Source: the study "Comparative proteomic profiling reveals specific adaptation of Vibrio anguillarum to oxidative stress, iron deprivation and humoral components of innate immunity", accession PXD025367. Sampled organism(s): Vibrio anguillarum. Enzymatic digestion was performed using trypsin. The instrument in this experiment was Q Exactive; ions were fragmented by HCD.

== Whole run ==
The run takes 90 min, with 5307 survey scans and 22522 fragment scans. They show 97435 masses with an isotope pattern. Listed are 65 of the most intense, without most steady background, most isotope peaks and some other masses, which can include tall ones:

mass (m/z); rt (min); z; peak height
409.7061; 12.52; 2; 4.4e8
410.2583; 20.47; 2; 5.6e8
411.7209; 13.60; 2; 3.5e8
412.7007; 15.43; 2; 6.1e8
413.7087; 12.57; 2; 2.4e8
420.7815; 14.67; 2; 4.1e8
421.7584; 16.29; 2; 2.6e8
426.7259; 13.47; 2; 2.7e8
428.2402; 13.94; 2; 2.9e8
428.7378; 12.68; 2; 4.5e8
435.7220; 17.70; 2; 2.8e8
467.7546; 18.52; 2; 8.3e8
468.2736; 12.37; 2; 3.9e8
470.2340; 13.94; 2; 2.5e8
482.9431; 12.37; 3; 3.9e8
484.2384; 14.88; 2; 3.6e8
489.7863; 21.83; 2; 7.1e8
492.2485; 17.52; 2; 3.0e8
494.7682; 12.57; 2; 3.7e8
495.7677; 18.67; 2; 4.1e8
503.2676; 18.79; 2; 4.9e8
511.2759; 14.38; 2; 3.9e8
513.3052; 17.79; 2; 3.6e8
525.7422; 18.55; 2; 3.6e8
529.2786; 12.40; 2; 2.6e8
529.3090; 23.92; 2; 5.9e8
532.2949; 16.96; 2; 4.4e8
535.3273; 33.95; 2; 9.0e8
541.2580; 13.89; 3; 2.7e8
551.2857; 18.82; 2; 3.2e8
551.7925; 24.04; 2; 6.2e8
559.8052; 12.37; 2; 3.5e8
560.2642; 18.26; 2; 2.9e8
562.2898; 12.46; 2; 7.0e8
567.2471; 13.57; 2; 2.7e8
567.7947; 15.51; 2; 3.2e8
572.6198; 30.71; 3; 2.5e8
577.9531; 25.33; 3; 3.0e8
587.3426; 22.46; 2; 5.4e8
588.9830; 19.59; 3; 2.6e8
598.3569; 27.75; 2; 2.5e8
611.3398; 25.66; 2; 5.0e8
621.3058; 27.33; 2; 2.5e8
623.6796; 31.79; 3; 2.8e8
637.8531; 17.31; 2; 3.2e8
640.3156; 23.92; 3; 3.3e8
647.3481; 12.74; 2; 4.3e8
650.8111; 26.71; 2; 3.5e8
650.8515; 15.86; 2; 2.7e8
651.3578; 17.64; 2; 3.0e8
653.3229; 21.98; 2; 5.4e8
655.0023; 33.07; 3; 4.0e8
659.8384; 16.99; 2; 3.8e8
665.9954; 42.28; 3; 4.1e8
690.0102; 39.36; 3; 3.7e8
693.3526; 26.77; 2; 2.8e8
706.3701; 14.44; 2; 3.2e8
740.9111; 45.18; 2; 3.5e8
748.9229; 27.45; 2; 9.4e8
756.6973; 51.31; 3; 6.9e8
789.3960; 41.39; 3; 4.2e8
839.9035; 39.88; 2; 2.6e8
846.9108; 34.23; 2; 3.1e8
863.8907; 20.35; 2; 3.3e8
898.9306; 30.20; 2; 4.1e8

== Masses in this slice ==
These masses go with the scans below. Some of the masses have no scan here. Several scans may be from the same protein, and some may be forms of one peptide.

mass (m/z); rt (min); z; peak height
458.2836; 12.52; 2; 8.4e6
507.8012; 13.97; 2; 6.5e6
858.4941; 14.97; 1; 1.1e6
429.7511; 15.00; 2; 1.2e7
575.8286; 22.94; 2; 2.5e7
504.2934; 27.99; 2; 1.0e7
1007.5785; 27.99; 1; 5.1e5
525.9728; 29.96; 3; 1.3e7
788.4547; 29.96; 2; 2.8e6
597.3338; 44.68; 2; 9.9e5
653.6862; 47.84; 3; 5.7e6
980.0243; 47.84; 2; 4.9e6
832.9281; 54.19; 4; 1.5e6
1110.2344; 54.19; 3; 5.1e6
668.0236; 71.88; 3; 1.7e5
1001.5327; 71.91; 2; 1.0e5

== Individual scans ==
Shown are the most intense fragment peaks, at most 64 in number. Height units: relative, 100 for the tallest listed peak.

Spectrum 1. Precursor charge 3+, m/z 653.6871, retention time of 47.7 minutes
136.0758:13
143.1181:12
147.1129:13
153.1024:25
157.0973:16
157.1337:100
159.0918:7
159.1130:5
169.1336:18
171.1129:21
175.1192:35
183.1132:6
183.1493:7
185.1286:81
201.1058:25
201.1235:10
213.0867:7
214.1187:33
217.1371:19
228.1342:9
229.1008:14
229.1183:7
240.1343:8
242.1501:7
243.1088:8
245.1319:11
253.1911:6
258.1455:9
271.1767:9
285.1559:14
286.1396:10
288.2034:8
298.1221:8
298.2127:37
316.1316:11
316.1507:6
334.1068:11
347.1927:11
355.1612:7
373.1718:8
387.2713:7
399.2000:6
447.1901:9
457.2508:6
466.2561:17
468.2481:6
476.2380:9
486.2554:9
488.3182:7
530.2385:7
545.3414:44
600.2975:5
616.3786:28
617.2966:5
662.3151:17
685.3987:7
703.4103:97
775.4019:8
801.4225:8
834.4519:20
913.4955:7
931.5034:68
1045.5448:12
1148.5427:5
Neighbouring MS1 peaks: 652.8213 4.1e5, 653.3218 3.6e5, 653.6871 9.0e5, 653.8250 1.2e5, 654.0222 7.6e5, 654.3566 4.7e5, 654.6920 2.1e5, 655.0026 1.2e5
Peaks accounted for:
- y1, 175.1192
- y2, 288.2034
- y3, 387.2713
- y4, 488.3182
- y5, 545.3414
- y6, 616.3786
- y7, 703.4103
- y8, 834.4519
- y9, 931.5034
- y9++, 466.2561
- y10, 1045.5448
- b2, 185.1286
- b3, 298.2127
- b8, 801.4225
- y2-NH3, 271.1767
- y7-H2O, 685.3987
- y9-H2O, 913.4955
- y9-H2O++, 457.2508
- a2, 157.1337
- internal-LG-CO, 143.1181
- internal-LG, 171.1129
- internal-TV-H2O, 183.1132
- internal-PM-CO, 201.1058
- internal-TV, 201.1235
- internal-LM-CO, 217.1371
- internal-LN, 228.1342
- internal-PM, 229.1008
- internal-DL, 229.1183
- internal-GTV-H2O, 240.1343
- internal-LM, 245.1319
- internal-GTV, 258.1455
- internal-GLN, 285.1559
- internal-DLG, 286.1396
- internal-PMS-H2O, 298.1221
- internal-PMS, 316.1316
- internal-SDL, 316.1507
- internal-MSD, 334.1068
- internal-SDLG, 373.1718
- internal-LMSD, 447.1901
Candidate peptides:
1. AILMSDLGLNPMSAGTVIR (99%)
Source protein: Ribosome-recycling factor (frr, A0A191W5U5)

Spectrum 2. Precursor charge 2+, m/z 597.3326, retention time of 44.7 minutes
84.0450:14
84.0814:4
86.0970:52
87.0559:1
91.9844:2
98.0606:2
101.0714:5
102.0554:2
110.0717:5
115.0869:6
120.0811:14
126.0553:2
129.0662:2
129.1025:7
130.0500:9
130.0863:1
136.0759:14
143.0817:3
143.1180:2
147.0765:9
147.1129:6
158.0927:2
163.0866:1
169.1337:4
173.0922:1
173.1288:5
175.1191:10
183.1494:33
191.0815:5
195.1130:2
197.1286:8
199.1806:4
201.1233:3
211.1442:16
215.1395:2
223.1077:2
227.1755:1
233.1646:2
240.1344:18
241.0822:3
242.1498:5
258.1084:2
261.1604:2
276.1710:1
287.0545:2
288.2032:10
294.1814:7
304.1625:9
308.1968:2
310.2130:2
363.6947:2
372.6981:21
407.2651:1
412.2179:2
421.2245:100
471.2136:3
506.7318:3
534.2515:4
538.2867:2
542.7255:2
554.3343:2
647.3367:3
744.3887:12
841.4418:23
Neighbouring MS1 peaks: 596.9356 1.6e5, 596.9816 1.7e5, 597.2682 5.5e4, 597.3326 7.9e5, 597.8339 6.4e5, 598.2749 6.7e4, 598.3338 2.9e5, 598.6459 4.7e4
Peaks accounted for:
- y1, 175.1191
- y2, 304.1625
- y4, 534.2515
- y5, 647.3367
- y6, 744.3887
- y6++, 372.6981
- y7, 841.4418
- y7++, 421.2245
- b1, 143.0817
- b2, 240.1344
- y1-NH3, 158.0927
- y6-H2O++, 363.6947
- y7-H2O++, 412.2179
- a1, 115.0869
- internal-PL-CO, 183.1494
- internal-PP, 195.1130
- internal-LT-H2O, 197.1286
- internal-PL, 211.1442
- internal-LT, 215.1395
- internal-PLP, 308.1968
- internal-PPLTE, 538.2867
- immonium E-H2O, 84.0450
- immonium L/I, 86.0970
- immonium E, 102.0554
Candidate peptides:
1. (+43.01)-VPLPPLTEER (85%)
Source protein: Ribosome-recycling factor (frr, A0A191W5U5)

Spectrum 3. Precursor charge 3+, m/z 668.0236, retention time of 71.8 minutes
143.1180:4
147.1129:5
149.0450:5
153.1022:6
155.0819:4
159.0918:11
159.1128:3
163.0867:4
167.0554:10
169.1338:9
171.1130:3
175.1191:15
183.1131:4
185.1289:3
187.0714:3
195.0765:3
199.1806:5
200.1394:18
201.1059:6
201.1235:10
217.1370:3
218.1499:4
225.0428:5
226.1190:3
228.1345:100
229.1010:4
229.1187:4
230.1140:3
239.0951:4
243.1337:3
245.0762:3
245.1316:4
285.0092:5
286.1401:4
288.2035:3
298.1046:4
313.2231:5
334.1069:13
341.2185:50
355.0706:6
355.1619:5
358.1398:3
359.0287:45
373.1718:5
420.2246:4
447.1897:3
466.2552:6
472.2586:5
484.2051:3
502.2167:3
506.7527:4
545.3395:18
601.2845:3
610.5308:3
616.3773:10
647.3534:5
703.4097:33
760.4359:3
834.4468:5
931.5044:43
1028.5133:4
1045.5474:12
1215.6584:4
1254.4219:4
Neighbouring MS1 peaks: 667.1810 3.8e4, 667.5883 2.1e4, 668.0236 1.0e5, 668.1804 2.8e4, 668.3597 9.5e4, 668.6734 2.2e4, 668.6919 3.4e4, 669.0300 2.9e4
Against scan 1, the neutral mass is about 43.01 Da heavier. Shared peaks include scan 1's y2, y5, y6, y7, y8, y9, y9++ and y10. Shifted by that mass: that scan's b2 to 228.1345, b3 to 341.2185.
Peaks accounted for:
- y1, 175.1191
- y2, 288.2035
- y5, 545.3395
- y6, 616.3773
- y7, 703.4097
- y8, 834.4468
- y9, 931.5044
- y9++, 466.2552
- y10, 1045.5474
- y12, 1215.6584
- b2, 228.1345
- b3, 341.2185
- b4, 472.2586
- y10-NH3, 1028.5133
- a2, 200.1394
- a3, 313.2231
- internal-LG-CO, 143.1180
- internal-LG, 171.1130
- internal-TV-H2O, 183.1131
- internal-PM-CO, 201.1059
- internal-TV, 201.1235
- internal-LM-CO, 217.1370
- internal-PM, 229.1010
- internal-DL, 229.1187
- internal-AGT, 230.1140
- internal-LM, 245.1316
- internal-DLG, 286.1401
- internal-MSD, 334.1069
- internal-SDLG, 373.1718
- internal-LMSD, 447.1897
Candidate peptides:
1. (+43.01)-AILMSDLGLNPMSAGTVIR (90%)
Source protein: Ribosome-recycling factor (frr, A0A191W5U5)

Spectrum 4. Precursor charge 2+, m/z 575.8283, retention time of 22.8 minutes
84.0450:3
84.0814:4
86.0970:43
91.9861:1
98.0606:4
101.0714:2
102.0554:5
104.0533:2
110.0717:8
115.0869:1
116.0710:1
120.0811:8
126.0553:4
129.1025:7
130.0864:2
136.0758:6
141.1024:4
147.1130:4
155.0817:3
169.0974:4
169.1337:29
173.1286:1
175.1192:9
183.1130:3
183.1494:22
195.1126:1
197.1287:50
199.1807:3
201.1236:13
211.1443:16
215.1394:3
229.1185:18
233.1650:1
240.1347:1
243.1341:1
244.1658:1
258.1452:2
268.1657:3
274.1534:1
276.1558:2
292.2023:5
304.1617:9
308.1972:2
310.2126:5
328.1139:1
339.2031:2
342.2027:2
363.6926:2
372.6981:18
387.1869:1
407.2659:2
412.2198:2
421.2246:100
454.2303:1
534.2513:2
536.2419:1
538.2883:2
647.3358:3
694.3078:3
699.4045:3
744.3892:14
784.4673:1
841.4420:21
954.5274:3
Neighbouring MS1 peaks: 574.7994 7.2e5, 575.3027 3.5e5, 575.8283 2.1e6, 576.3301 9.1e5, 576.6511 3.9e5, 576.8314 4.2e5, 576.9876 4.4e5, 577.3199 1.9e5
Against scan 2, the neutral mass is about 43.01 Da lighter. Shared peaks include that scan's y1, y2, y4, y5, y6, y6++, y7 and y7++. Shifted by that mass: scan 2's b2 to 197.1287.
Peaks accounted for:
- y1, 175.1192
- y2, 304.1617
- y4, 534.2513
- y5, 647.3358
- y6, 744.3892
- y6++, 372.6981
- y7, 841.4420
- y7++, 421.2246
- y8, 954.5274
- b2, 197.1287
- b3, 310.2126
- b4, 407.2659
- y6-H2O++, 363.6926
- y7-H2O++, 412.2198
- b3-H2O, 292.2023
- a2, 169.1337
- internal-PL-CO, 183.1494
- internal-PP, 195.1126
- internal-PL, 211.1443
- internal-LT, 215.1394
- internal-PLP, 308.1972
- internal-PPLTE, 538.2883
- immonium E-H2O, 84.0450
- immonium L/I, 86.0970
- immonium E, 102.0554
Candidate peptides:
1. VPLPPLTEER (99%)
Source protein: Ribosome-recycling factor (frr, A0A191W5U5)

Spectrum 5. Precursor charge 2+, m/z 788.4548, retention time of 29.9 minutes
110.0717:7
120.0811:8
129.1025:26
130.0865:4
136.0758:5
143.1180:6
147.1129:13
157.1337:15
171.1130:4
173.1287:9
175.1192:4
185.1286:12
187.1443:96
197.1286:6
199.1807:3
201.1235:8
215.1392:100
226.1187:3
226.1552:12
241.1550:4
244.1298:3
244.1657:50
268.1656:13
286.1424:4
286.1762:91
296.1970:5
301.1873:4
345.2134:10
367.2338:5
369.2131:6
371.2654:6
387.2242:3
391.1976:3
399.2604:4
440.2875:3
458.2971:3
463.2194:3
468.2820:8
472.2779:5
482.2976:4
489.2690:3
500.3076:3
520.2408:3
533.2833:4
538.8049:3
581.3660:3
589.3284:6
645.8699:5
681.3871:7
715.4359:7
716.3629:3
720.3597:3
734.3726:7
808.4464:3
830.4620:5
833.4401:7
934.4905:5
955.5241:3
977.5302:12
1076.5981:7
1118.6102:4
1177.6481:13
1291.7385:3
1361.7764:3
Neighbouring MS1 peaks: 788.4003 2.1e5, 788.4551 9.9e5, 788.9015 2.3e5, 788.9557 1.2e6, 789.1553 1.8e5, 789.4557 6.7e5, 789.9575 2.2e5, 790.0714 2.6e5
Peaks accounted for:
- y1, 147.1129
- y2, 244.1657
- y3, 345.2134
- y4, 458.2971
- y6, 715.4359
- y7, 830.4620
- y8, 977.5302
- y8++, 489.2690
- y9, 1076.5981
- y9++, 538.8049
- y10, 1177.6481
- y10++, 589.3284
- y11++, 645.8699
- y12, 1361.7764
- y12++, 681.3871
- b2, 215.1392
- b3, 286.1762
- b4, 399.2604
- b5, 500.3076
- b10, 1118.6102
- y1-H2O, 129.1025
- y1-NH3, 130.0865
- y2-H2O, 226.1552
- y4-H2O, 440.2875
- b2-H2O, 197.1286
- b3-H2O, 268.1656
- b5-H2O, 482.2976
- b6-H2O, 581.3660
- a2, 187.1443
- a4, 371.2654
- internal-LA-CO, 157.1337
- internal-TV-CO, 173.1287
- internal-LA, 185.1286
- internal-TV, 201.1235
- internal-DK, 244.1298
- internal-FDK, 391.1976
- internal-TVFD, 463.2194
- internal-KELT, 472.2779
- internal-FDKE, 520.2408
- immonium F, 120.0811
Candidate peptides:
1. TLAITVFDKELTPK (99%)
Source protein: Ribosome-recycling factor (frr, A0A191W5U5)

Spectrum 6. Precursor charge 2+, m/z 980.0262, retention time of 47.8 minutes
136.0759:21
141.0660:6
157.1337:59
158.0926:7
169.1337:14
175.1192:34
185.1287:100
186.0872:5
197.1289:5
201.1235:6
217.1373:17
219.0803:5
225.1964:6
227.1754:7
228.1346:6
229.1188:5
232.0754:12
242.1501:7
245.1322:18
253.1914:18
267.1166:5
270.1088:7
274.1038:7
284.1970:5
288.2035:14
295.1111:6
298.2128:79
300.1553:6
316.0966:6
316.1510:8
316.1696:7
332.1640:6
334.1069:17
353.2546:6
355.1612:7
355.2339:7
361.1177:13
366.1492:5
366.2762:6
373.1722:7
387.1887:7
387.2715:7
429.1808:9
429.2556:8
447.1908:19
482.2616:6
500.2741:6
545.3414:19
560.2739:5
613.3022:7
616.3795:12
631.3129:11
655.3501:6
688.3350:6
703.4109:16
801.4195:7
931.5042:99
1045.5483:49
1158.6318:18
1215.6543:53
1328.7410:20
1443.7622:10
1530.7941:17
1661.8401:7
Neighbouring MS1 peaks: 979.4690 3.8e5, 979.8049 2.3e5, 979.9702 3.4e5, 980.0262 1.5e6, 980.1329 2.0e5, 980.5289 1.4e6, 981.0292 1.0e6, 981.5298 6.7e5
The same neutral mass as scan 1, at another charge and at about the same time. Shared peaks include that scan's y1, y2, y3, y5, y6, y7, y9 and y10.
Peaks accounted for:
- y1, 175.1192
- y2, 288.2035
- y3, 387.2715
- y5, 545.3414
- y6, 616.3795
- y7, 703.4109
- y9, 931.5042
- y10, 1045.5483
- y11, 1158.6318
- y12, 1215.6543
- y13, 1328.7410
- y14, 1443.7622
- y15, 1530.7941
- y16, 1661.8401
- b2, 185.1287
- b3, 298.2128
- b4, 429.2556
- b6, 631.3129
- b8, 801.4195
- y1-NH3, 158.0926
- b6-H2O, 613.3022
- a2, 157.1337
- internal-TV, 201.1235
- internal-LM-CO, 217.1373
- internal-MS, 219.0803
- internal-IL, 227.1754
- internal-LN, 228.1346
- internal-DL, 229.1188
- internal-LM, 245.1322
- internal-LGL, 284.1970
- internal-MSD-H2O, 316.0966
- internal-SDL, 316.1510
- internal-LMS, 332.1640
- internal-MSD, 334.1069
- internal-SDLG, 373.1722
- internal-LMSD, 447.1908
Candidate peptides:
1. AILMSDLGLNPMSAGTVIR (99%)
Source protein: Ribosome-recycling factor (frr, A0A191W5U5)

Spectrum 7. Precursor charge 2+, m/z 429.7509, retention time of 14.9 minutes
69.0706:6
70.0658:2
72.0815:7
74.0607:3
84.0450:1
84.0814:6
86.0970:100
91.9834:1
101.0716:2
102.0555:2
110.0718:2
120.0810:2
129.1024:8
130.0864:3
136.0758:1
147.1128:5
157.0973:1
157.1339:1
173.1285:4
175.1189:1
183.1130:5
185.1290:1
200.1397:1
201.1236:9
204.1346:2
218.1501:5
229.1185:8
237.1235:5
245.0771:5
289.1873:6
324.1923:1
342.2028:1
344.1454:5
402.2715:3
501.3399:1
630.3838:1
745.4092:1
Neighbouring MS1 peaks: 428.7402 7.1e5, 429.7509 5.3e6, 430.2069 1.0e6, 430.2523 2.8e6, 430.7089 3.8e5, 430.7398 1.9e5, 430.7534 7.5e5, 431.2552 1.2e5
Peaks accounted for:
- y1, 147.1128
- y2, 218.1501
- y3, 289.1873
- y4, 402.2715
- y5, 501.3399
- y6, 630.3838
- y7, 745.4092
- b2, 229.1185
- y1-H2O, 129.1024
- y1-NH3, 130.0864
- y2-H2O, 200.1397
- a2, 201.1236
- internal-LA-CO, 157.1339
- internal-LA, 185.1290
- internal-DE, 245.0771
- internal-EVL-H2O, 324.1923
- internal-EVL, 342.2028
- internal-DEV, 344.1454
- immonium V, 72.0815
- immonium E-H2O, 84.0450
- immonium K-NH3, 84.0814
- immonium L/I, 86.0970
- immonium E, 102.0555
Candidate peptides:
1. IDEVLAAK (99%)
Source protein: Ribosome-recycling factor (frr, A0A191W5U5)

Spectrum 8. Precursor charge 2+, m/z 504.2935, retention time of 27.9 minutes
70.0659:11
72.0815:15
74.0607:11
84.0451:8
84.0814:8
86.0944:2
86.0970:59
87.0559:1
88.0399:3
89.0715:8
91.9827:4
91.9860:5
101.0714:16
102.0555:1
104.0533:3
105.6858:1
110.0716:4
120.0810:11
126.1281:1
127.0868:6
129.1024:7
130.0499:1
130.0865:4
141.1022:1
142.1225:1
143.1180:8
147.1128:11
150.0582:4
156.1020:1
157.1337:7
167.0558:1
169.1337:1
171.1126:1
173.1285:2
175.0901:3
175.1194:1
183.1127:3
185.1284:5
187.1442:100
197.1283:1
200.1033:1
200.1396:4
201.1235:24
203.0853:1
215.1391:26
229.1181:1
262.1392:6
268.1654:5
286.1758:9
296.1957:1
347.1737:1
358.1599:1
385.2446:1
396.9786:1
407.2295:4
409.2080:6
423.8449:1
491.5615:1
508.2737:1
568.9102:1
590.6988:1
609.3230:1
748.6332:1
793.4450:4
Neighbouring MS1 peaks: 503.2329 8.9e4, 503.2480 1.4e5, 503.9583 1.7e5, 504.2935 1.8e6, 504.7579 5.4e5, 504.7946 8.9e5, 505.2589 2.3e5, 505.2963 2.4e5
Against scan 5, this peptide measures about 568.32 Da lighter. The peaks in common include that scan's b2, b3 and y1. Moved by the same mass: scan 5's y7 to 262.1392 (y2 here), y8 to 409.2080 (y3 here), y9 to 508.2737 (y4 here), y10 to 609.3230 (y5 here), y12 to 793.4450 (y7 here).
Peaks accounted for:
- y1, 147.1128
- y2, 262.1392
- y3, 409.2080
- y4, 508.2737
- y5, 609.3230
- y7, 793.4450
- b2, 215.1391
- b3, 286.1758
- y1-H2O, 129.1024
- y1-NH3, 130.0865
- b2-H2O, 197.1283
- b3-H2O, 268.1654
- a1, 74.0607
- a2, 187.1442
- internal-LA-CO, 157.1337
- internal-TV-CO, 173.1285
- internal-TV-H2O, 183.1127
- internal-LA, 185.1284
- internal-TV, 201.1235
- internal-AITV, 385.2446
- immonium V, 72.0815
- immonium K-NH3, 84.0814
- immonium L/I, 86.0970
- immonium D, 88.0399
- immonium F, 120.0810
Candidate peptides:
1. TLAITVFDK (99%)
Source protein: Ribosome-recycling factor (frr, A0A191W5U5)

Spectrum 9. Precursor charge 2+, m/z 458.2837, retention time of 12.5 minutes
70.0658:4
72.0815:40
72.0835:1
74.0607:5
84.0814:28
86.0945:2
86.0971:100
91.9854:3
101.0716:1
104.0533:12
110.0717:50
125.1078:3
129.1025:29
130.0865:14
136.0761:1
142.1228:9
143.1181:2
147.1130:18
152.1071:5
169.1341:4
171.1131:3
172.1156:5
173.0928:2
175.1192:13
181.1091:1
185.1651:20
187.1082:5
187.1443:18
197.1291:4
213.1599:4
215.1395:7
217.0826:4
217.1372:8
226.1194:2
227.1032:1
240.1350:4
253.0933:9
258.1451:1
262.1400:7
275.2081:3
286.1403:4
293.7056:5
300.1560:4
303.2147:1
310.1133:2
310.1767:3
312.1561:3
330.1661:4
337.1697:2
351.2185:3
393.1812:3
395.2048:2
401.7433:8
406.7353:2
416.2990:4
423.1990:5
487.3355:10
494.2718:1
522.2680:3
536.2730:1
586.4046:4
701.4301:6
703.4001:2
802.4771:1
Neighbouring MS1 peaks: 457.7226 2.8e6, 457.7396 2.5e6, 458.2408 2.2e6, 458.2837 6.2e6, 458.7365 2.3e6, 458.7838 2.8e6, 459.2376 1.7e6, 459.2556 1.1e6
Peaks accounted for:
- y1, 175.1192
- y2, 303.2147
- y3, 416.2990
- y4, 487.3355
- y5, 586.4046
- y5++, 293.7056
- y6, 701.4301
- y6++, 351.2185
- y7, 802.4771
- y7++, 401.7433
- b2, 215.1395
- b3, 330.1661
- b2-H2O, 197.1291
- b3-H2O, 312.1561
- a2, 187.1443
- internal-VA-CO, 143.1181
- internal-VA, 171.1131
- internal-TD, 217.0826
- internal-DVA, 286.1403
- immonium V, 72.0815
- immonium T, 74.0607
- immonium K-NH3, 84.0814
- immonium L/I, 86.0971
Candidate peptides:
1. LTDVAIKR (90%)
Source protein: Ribosome-recycling factor (frr, A0A191W5U5)

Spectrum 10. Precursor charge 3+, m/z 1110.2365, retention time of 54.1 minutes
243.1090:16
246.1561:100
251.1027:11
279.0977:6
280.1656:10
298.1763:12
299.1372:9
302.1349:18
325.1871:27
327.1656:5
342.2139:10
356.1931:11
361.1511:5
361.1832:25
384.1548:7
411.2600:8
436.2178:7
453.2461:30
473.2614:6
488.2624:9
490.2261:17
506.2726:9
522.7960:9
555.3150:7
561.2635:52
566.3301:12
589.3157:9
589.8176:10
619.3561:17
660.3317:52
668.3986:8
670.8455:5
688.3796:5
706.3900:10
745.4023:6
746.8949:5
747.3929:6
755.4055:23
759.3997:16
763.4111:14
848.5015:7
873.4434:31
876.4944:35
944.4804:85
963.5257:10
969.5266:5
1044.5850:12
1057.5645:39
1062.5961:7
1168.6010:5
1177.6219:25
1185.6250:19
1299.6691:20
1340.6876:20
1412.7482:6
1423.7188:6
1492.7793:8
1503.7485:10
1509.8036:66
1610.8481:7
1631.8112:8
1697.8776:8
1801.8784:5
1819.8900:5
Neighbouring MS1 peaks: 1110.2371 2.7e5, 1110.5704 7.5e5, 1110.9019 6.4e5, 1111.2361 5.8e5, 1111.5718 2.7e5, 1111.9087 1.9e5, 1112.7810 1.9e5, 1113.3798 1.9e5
Peaks accounted for:
- y2, 246.1561
- y3, 361.1832
- y4, 490.2261
- y5, 561.2635
- y6, 660.3317
- y7, 759.3997
- y8, 873.4434
- y9, 944.4804
- y10, 1057.5645
- y11, 1185.6250
- y12, 1299.6691
- y13, 1412.7482
- y14, 1509.8036
- y14++, 755.4055
- y15, 1610.8481
- y16, 1697.8776
- b5, 506.2726
- b6, 619.3561
- b7, 706.3900
- b8, 763.4111
- b9, 876.4944
- b10, 963.5257
- b11, 1062.5961
- b12, 1177.6219
- b12++, 589.3157
- b13, 1340.6876
- b13++, 670.8455
- b14, 1503.7485
- b16, 1631.8112
- b18, 1819.8900
- y11-NH3, 1168.6010
- y14-NH3, 1492.7793
- y14-NH3++, 746.8949
- b5-H2O, 488.2624
- b7-H2O, 688.3796
- b8-H2O, 745.4023
- b10-H2O++, 473.2614
- b11-H2O, 1044.5850
- b11-H2O++, 522.7960
- b18-H2O, 1801.8784
- a9, 848.5015
- internal-NQ, 243.1090
- internal-DY-CO, 251.1027
- internal-DY, 279.0977
- internal-PSL-H2O, 280.1656
- internal-PSL, 298.1763
- internal-SVD, 302.1349
- internal-PLN, 325.1871
- internal-LNQ, 356.1931
- internal-YYG, 384.1548
- internal-PSLL, 411.2600
- internal-PLNQ, 453.2461
- internal-PSLLSG, 555.3150
- internal-PLNQI, 566.3301
- b12++ isotope, 589.8176
- y14-NH3++ isotope, 747.3929
Candidate peptides:
1. AHPSLLSGISVDYYGASTPLNQIANVVAEDAR (99%)
Source protein: Ribosome-recycling factor (frr, A0A191W5U5)

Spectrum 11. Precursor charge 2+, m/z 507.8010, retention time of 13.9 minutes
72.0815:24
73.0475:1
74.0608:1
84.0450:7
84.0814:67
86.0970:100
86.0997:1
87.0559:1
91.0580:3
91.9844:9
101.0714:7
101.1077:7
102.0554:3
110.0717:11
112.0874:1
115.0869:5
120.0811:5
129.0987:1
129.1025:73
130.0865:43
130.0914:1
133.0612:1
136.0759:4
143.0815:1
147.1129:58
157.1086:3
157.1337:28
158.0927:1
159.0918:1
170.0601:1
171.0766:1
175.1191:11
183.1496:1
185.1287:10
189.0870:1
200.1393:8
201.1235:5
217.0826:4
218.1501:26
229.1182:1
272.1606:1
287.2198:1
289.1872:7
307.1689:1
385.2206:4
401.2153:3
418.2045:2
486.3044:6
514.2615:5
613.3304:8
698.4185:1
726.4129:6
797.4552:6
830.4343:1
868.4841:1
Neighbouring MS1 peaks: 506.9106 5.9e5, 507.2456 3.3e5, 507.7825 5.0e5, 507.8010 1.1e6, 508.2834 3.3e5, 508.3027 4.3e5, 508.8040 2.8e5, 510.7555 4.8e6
Relative to scan 7, this peptide measures about 156.10 Da heavier. Shared peaks include scan 7's y1, y2 and y3. Moved by the same mass: scan 7's b2 to 385.2206 (b3 here).
Peaks accounted for:
- y1, 147.1129
- y2, 218.1501
- y3, 289.1872
- b3, 385.2206
- b4, 514.2615
- b5, 613.3304
- b5++, 307.1689
- b6, 726.4129
- b7, 797.4552
- b8, 868.4841
- y1-H2O, 129.1025
- y1-NH3, 130.0865
- y2-H2O, 200.1393
- y2-NH3, 201.1235
- y3-NH3, 272.1606
- a6, 698.4185
- internal-AA-CO, 115.0869
- internal-AA, 143.0815
- internal-LA-CO, 157.1337
- internal-LA, 185.1287
- internal-ID, 229.1182
- immonium V, 72.0815
- immonium E-H2O, 84.0450
- immonium K-NH3, 84.0814
- immonium L/I, 86.0970
- immonium K, 101.1077
- immonium E, 102.0554
- immonium R-NH3, 112.0874
Candidate peptides:
1. RIDEVLAAK (99%)
Source protein: Ribosome-recycling factor (frr, A0A191W5U5)

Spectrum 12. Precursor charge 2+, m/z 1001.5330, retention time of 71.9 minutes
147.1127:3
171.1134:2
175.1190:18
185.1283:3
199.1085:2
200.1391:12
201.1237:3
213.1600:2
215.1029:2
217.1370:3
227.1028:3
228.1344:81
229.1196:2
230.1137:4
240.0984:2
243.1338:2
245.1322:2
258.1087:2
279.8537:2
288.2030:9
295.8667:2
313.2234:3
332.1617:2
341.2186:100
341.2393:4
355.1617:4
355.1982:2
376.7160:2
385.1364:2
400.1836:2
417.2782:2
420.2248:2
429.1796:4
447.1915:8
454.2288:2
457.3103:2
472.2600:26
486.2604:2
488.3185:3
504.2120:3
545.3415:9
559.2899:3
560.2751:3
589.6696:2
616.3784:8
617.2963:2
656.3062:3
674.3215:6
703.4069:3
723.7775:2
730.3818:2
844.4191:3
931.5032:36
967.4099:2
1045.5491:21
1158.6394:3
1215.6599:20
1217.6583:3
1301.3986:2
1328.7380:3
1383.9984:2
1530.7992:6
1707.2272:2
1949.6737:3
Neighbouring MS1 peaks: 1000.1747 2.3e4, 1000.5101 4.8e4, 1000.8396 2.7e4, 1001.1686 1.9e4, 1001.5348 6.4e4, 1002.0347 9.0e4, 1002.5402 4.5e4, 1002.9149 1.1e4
Same neutral mass as scan 3, at another charge and at about the same time. Shared peaks include scan 3's y1, y2, y5, y6, y7, y9, y10 and y12.
Peaks accounted for:
- y1, 175.1190
- y2, 288.2030
- y4, 488.3185
- y5, 545.3415
- y6, 616.3784
- y7, 703.4069
- y9, 931.5032
- y10, 1045.5491
- y11, 1158.6394
- y12, 1215.6599
- y13, 1328.7380
- y15, 1530.7992
- b2, 228.1344
- b3, 341.2186
- b4, 472.2600
- b5, 559.2899
- b6, 674.3215
- b8, 844.4191
- b6-H2O, 656.3062
- a2, 200.1391
- a3, 313.2234
- internal-LG, 171.1134
- internal-TV, 201.1237
- internal-VI, 213.1600
- internal-LM-CO, 217.1370
- internal-DL, 229.1196
- internal-AGT, 230.1137
- internal-LM, 245.1322
- internal-LMS, 332.1617
- internal-LMSD, 447.1915
Candidate peptides:
1. (+43.01)-AILMSDLGLNPMSAGTVIR (90%)
Source protein: Ribosome-recycling factor (frr, A0A191W5U5)

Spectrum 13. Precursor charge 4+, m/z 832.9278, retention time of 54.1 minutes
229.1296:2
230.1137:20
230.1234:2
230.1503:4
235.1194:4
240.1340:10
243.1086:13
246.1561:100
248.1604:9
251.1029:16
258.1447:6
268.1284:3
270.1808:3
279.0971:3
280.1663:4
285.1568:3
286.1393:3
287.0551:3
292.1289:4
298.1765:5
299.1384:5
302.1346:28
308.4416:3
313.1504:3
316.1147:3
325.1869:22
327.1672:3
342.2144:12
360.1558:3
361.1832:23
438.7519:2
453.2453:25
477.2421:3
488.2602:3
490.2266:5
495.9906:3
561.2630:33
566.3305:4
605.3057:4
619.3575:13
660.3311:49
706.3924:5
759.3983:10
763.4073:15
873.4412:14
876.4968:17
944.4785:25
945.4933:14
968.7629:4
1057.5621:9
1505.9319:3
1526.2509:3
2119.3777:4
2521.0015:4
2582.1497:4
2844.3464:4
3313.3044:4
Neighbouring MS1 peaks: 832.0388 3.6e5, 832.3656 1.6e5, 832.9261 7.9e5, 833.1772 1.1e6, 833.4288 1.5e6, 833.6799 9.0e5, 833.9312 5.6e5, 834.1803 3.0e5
Same neutral mass as scan 10, in a different charge state and at about the same time. Shared peaks include that scan's y3, y4, y5, y6, y7, y8, y9 and y10.
Peaks accounted for:
- y2, 246.1561
- y3, 361.1832
- y4, 490.2266
- y5, 561.2630
- y6, 660.3311
- y7, 759.3983
- y8, 873.4412
- y9, 944.4785
- y10, 1057.5621
- b6, 619.3575
- b7, 706.3924
- b8, 763.4073
- b9, 876.4968
- b9++, 438.7519
- y2-NH3, 229.1296
- b5-H2O, 488.2602
- internal-HP, 235.1194
- internal-LSG-H2O, 240.1340
- internal-NQ, 243.1086
- internal-DY-CO, 251.1029
- internal-LSG, 258.1447
- internal-STP-H2O, 268.1284
- internal-VVA, 270.1808
- internal-DY, 279.0971
- internal-PSL-H2O, 280.1663
- internal-ANV, 285.1568
- internal-STP, 286.1393
- internal-YGA, 292.1289
- internal-PSL, 298.1765
- internal-SVD, 302.1346
- internal-AED, 316.1147
- internal-PLN, 325.1869
- internal-PLNQ, 453.2453
- internal-PLNQI, 566.3305
Candidate peptides:
1. AHPSLLSGISVDYYGASTPLNQIANVVAEDAR (90%)
Source protein: Ribosome-recycling factor (frr, A0A191W5U5)

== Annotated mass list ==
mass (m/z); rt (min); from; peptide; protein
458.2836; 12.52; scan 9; LTDVAIKR; frr
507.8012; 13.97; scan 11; RIDEVLAAK; frr
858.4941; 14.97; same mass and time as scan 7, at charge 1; IDEVLAAK; frr
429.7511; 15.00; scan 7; IDEVLAAK; frr
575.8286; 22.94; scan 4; VPLPPLTEER; frr
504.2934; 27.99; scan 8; TLAITVFDK; frr
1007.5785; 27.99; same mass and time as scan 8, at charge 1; TLAITVFDK; frr
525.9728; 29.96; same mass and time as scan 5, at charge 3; TLAITVFDKELTPK; frr
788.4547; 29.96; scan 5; TLAITVFDKELTPK; frr
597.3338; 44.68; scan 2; (+43.01)-VPLPPLTEER; frr
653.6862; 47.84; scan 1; AILMSDLGLNPMSAGTVIR; frr
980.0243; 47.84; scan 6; AILMSDLGLNPMSAGTVIR; frr
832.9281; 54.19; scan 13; AHPSLLSGISVDYYGASTPLNQIANVVAEDAR; frr
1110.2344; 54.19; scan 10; AHPSLLSGISVDYYGASTPLNQIANVVAEDAR; frr
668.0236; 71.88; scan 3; (+43.01)-AILMSDLGLNPMSAGTVIR; frr
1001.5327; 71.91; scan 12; (+43.01)-AILMSDLGLNPMSAGTVIR; frr

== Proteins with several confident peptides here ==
- Scans 1, 2, 3, 4, 5, 6, 7, 8, 9, 10, 11, 12 and 13: 8 peptides of Ribosome-recycling factor (frr, A0A191W5U5). These scans cover residues 32-77, 81-109 and 163-178 of its 185 residues.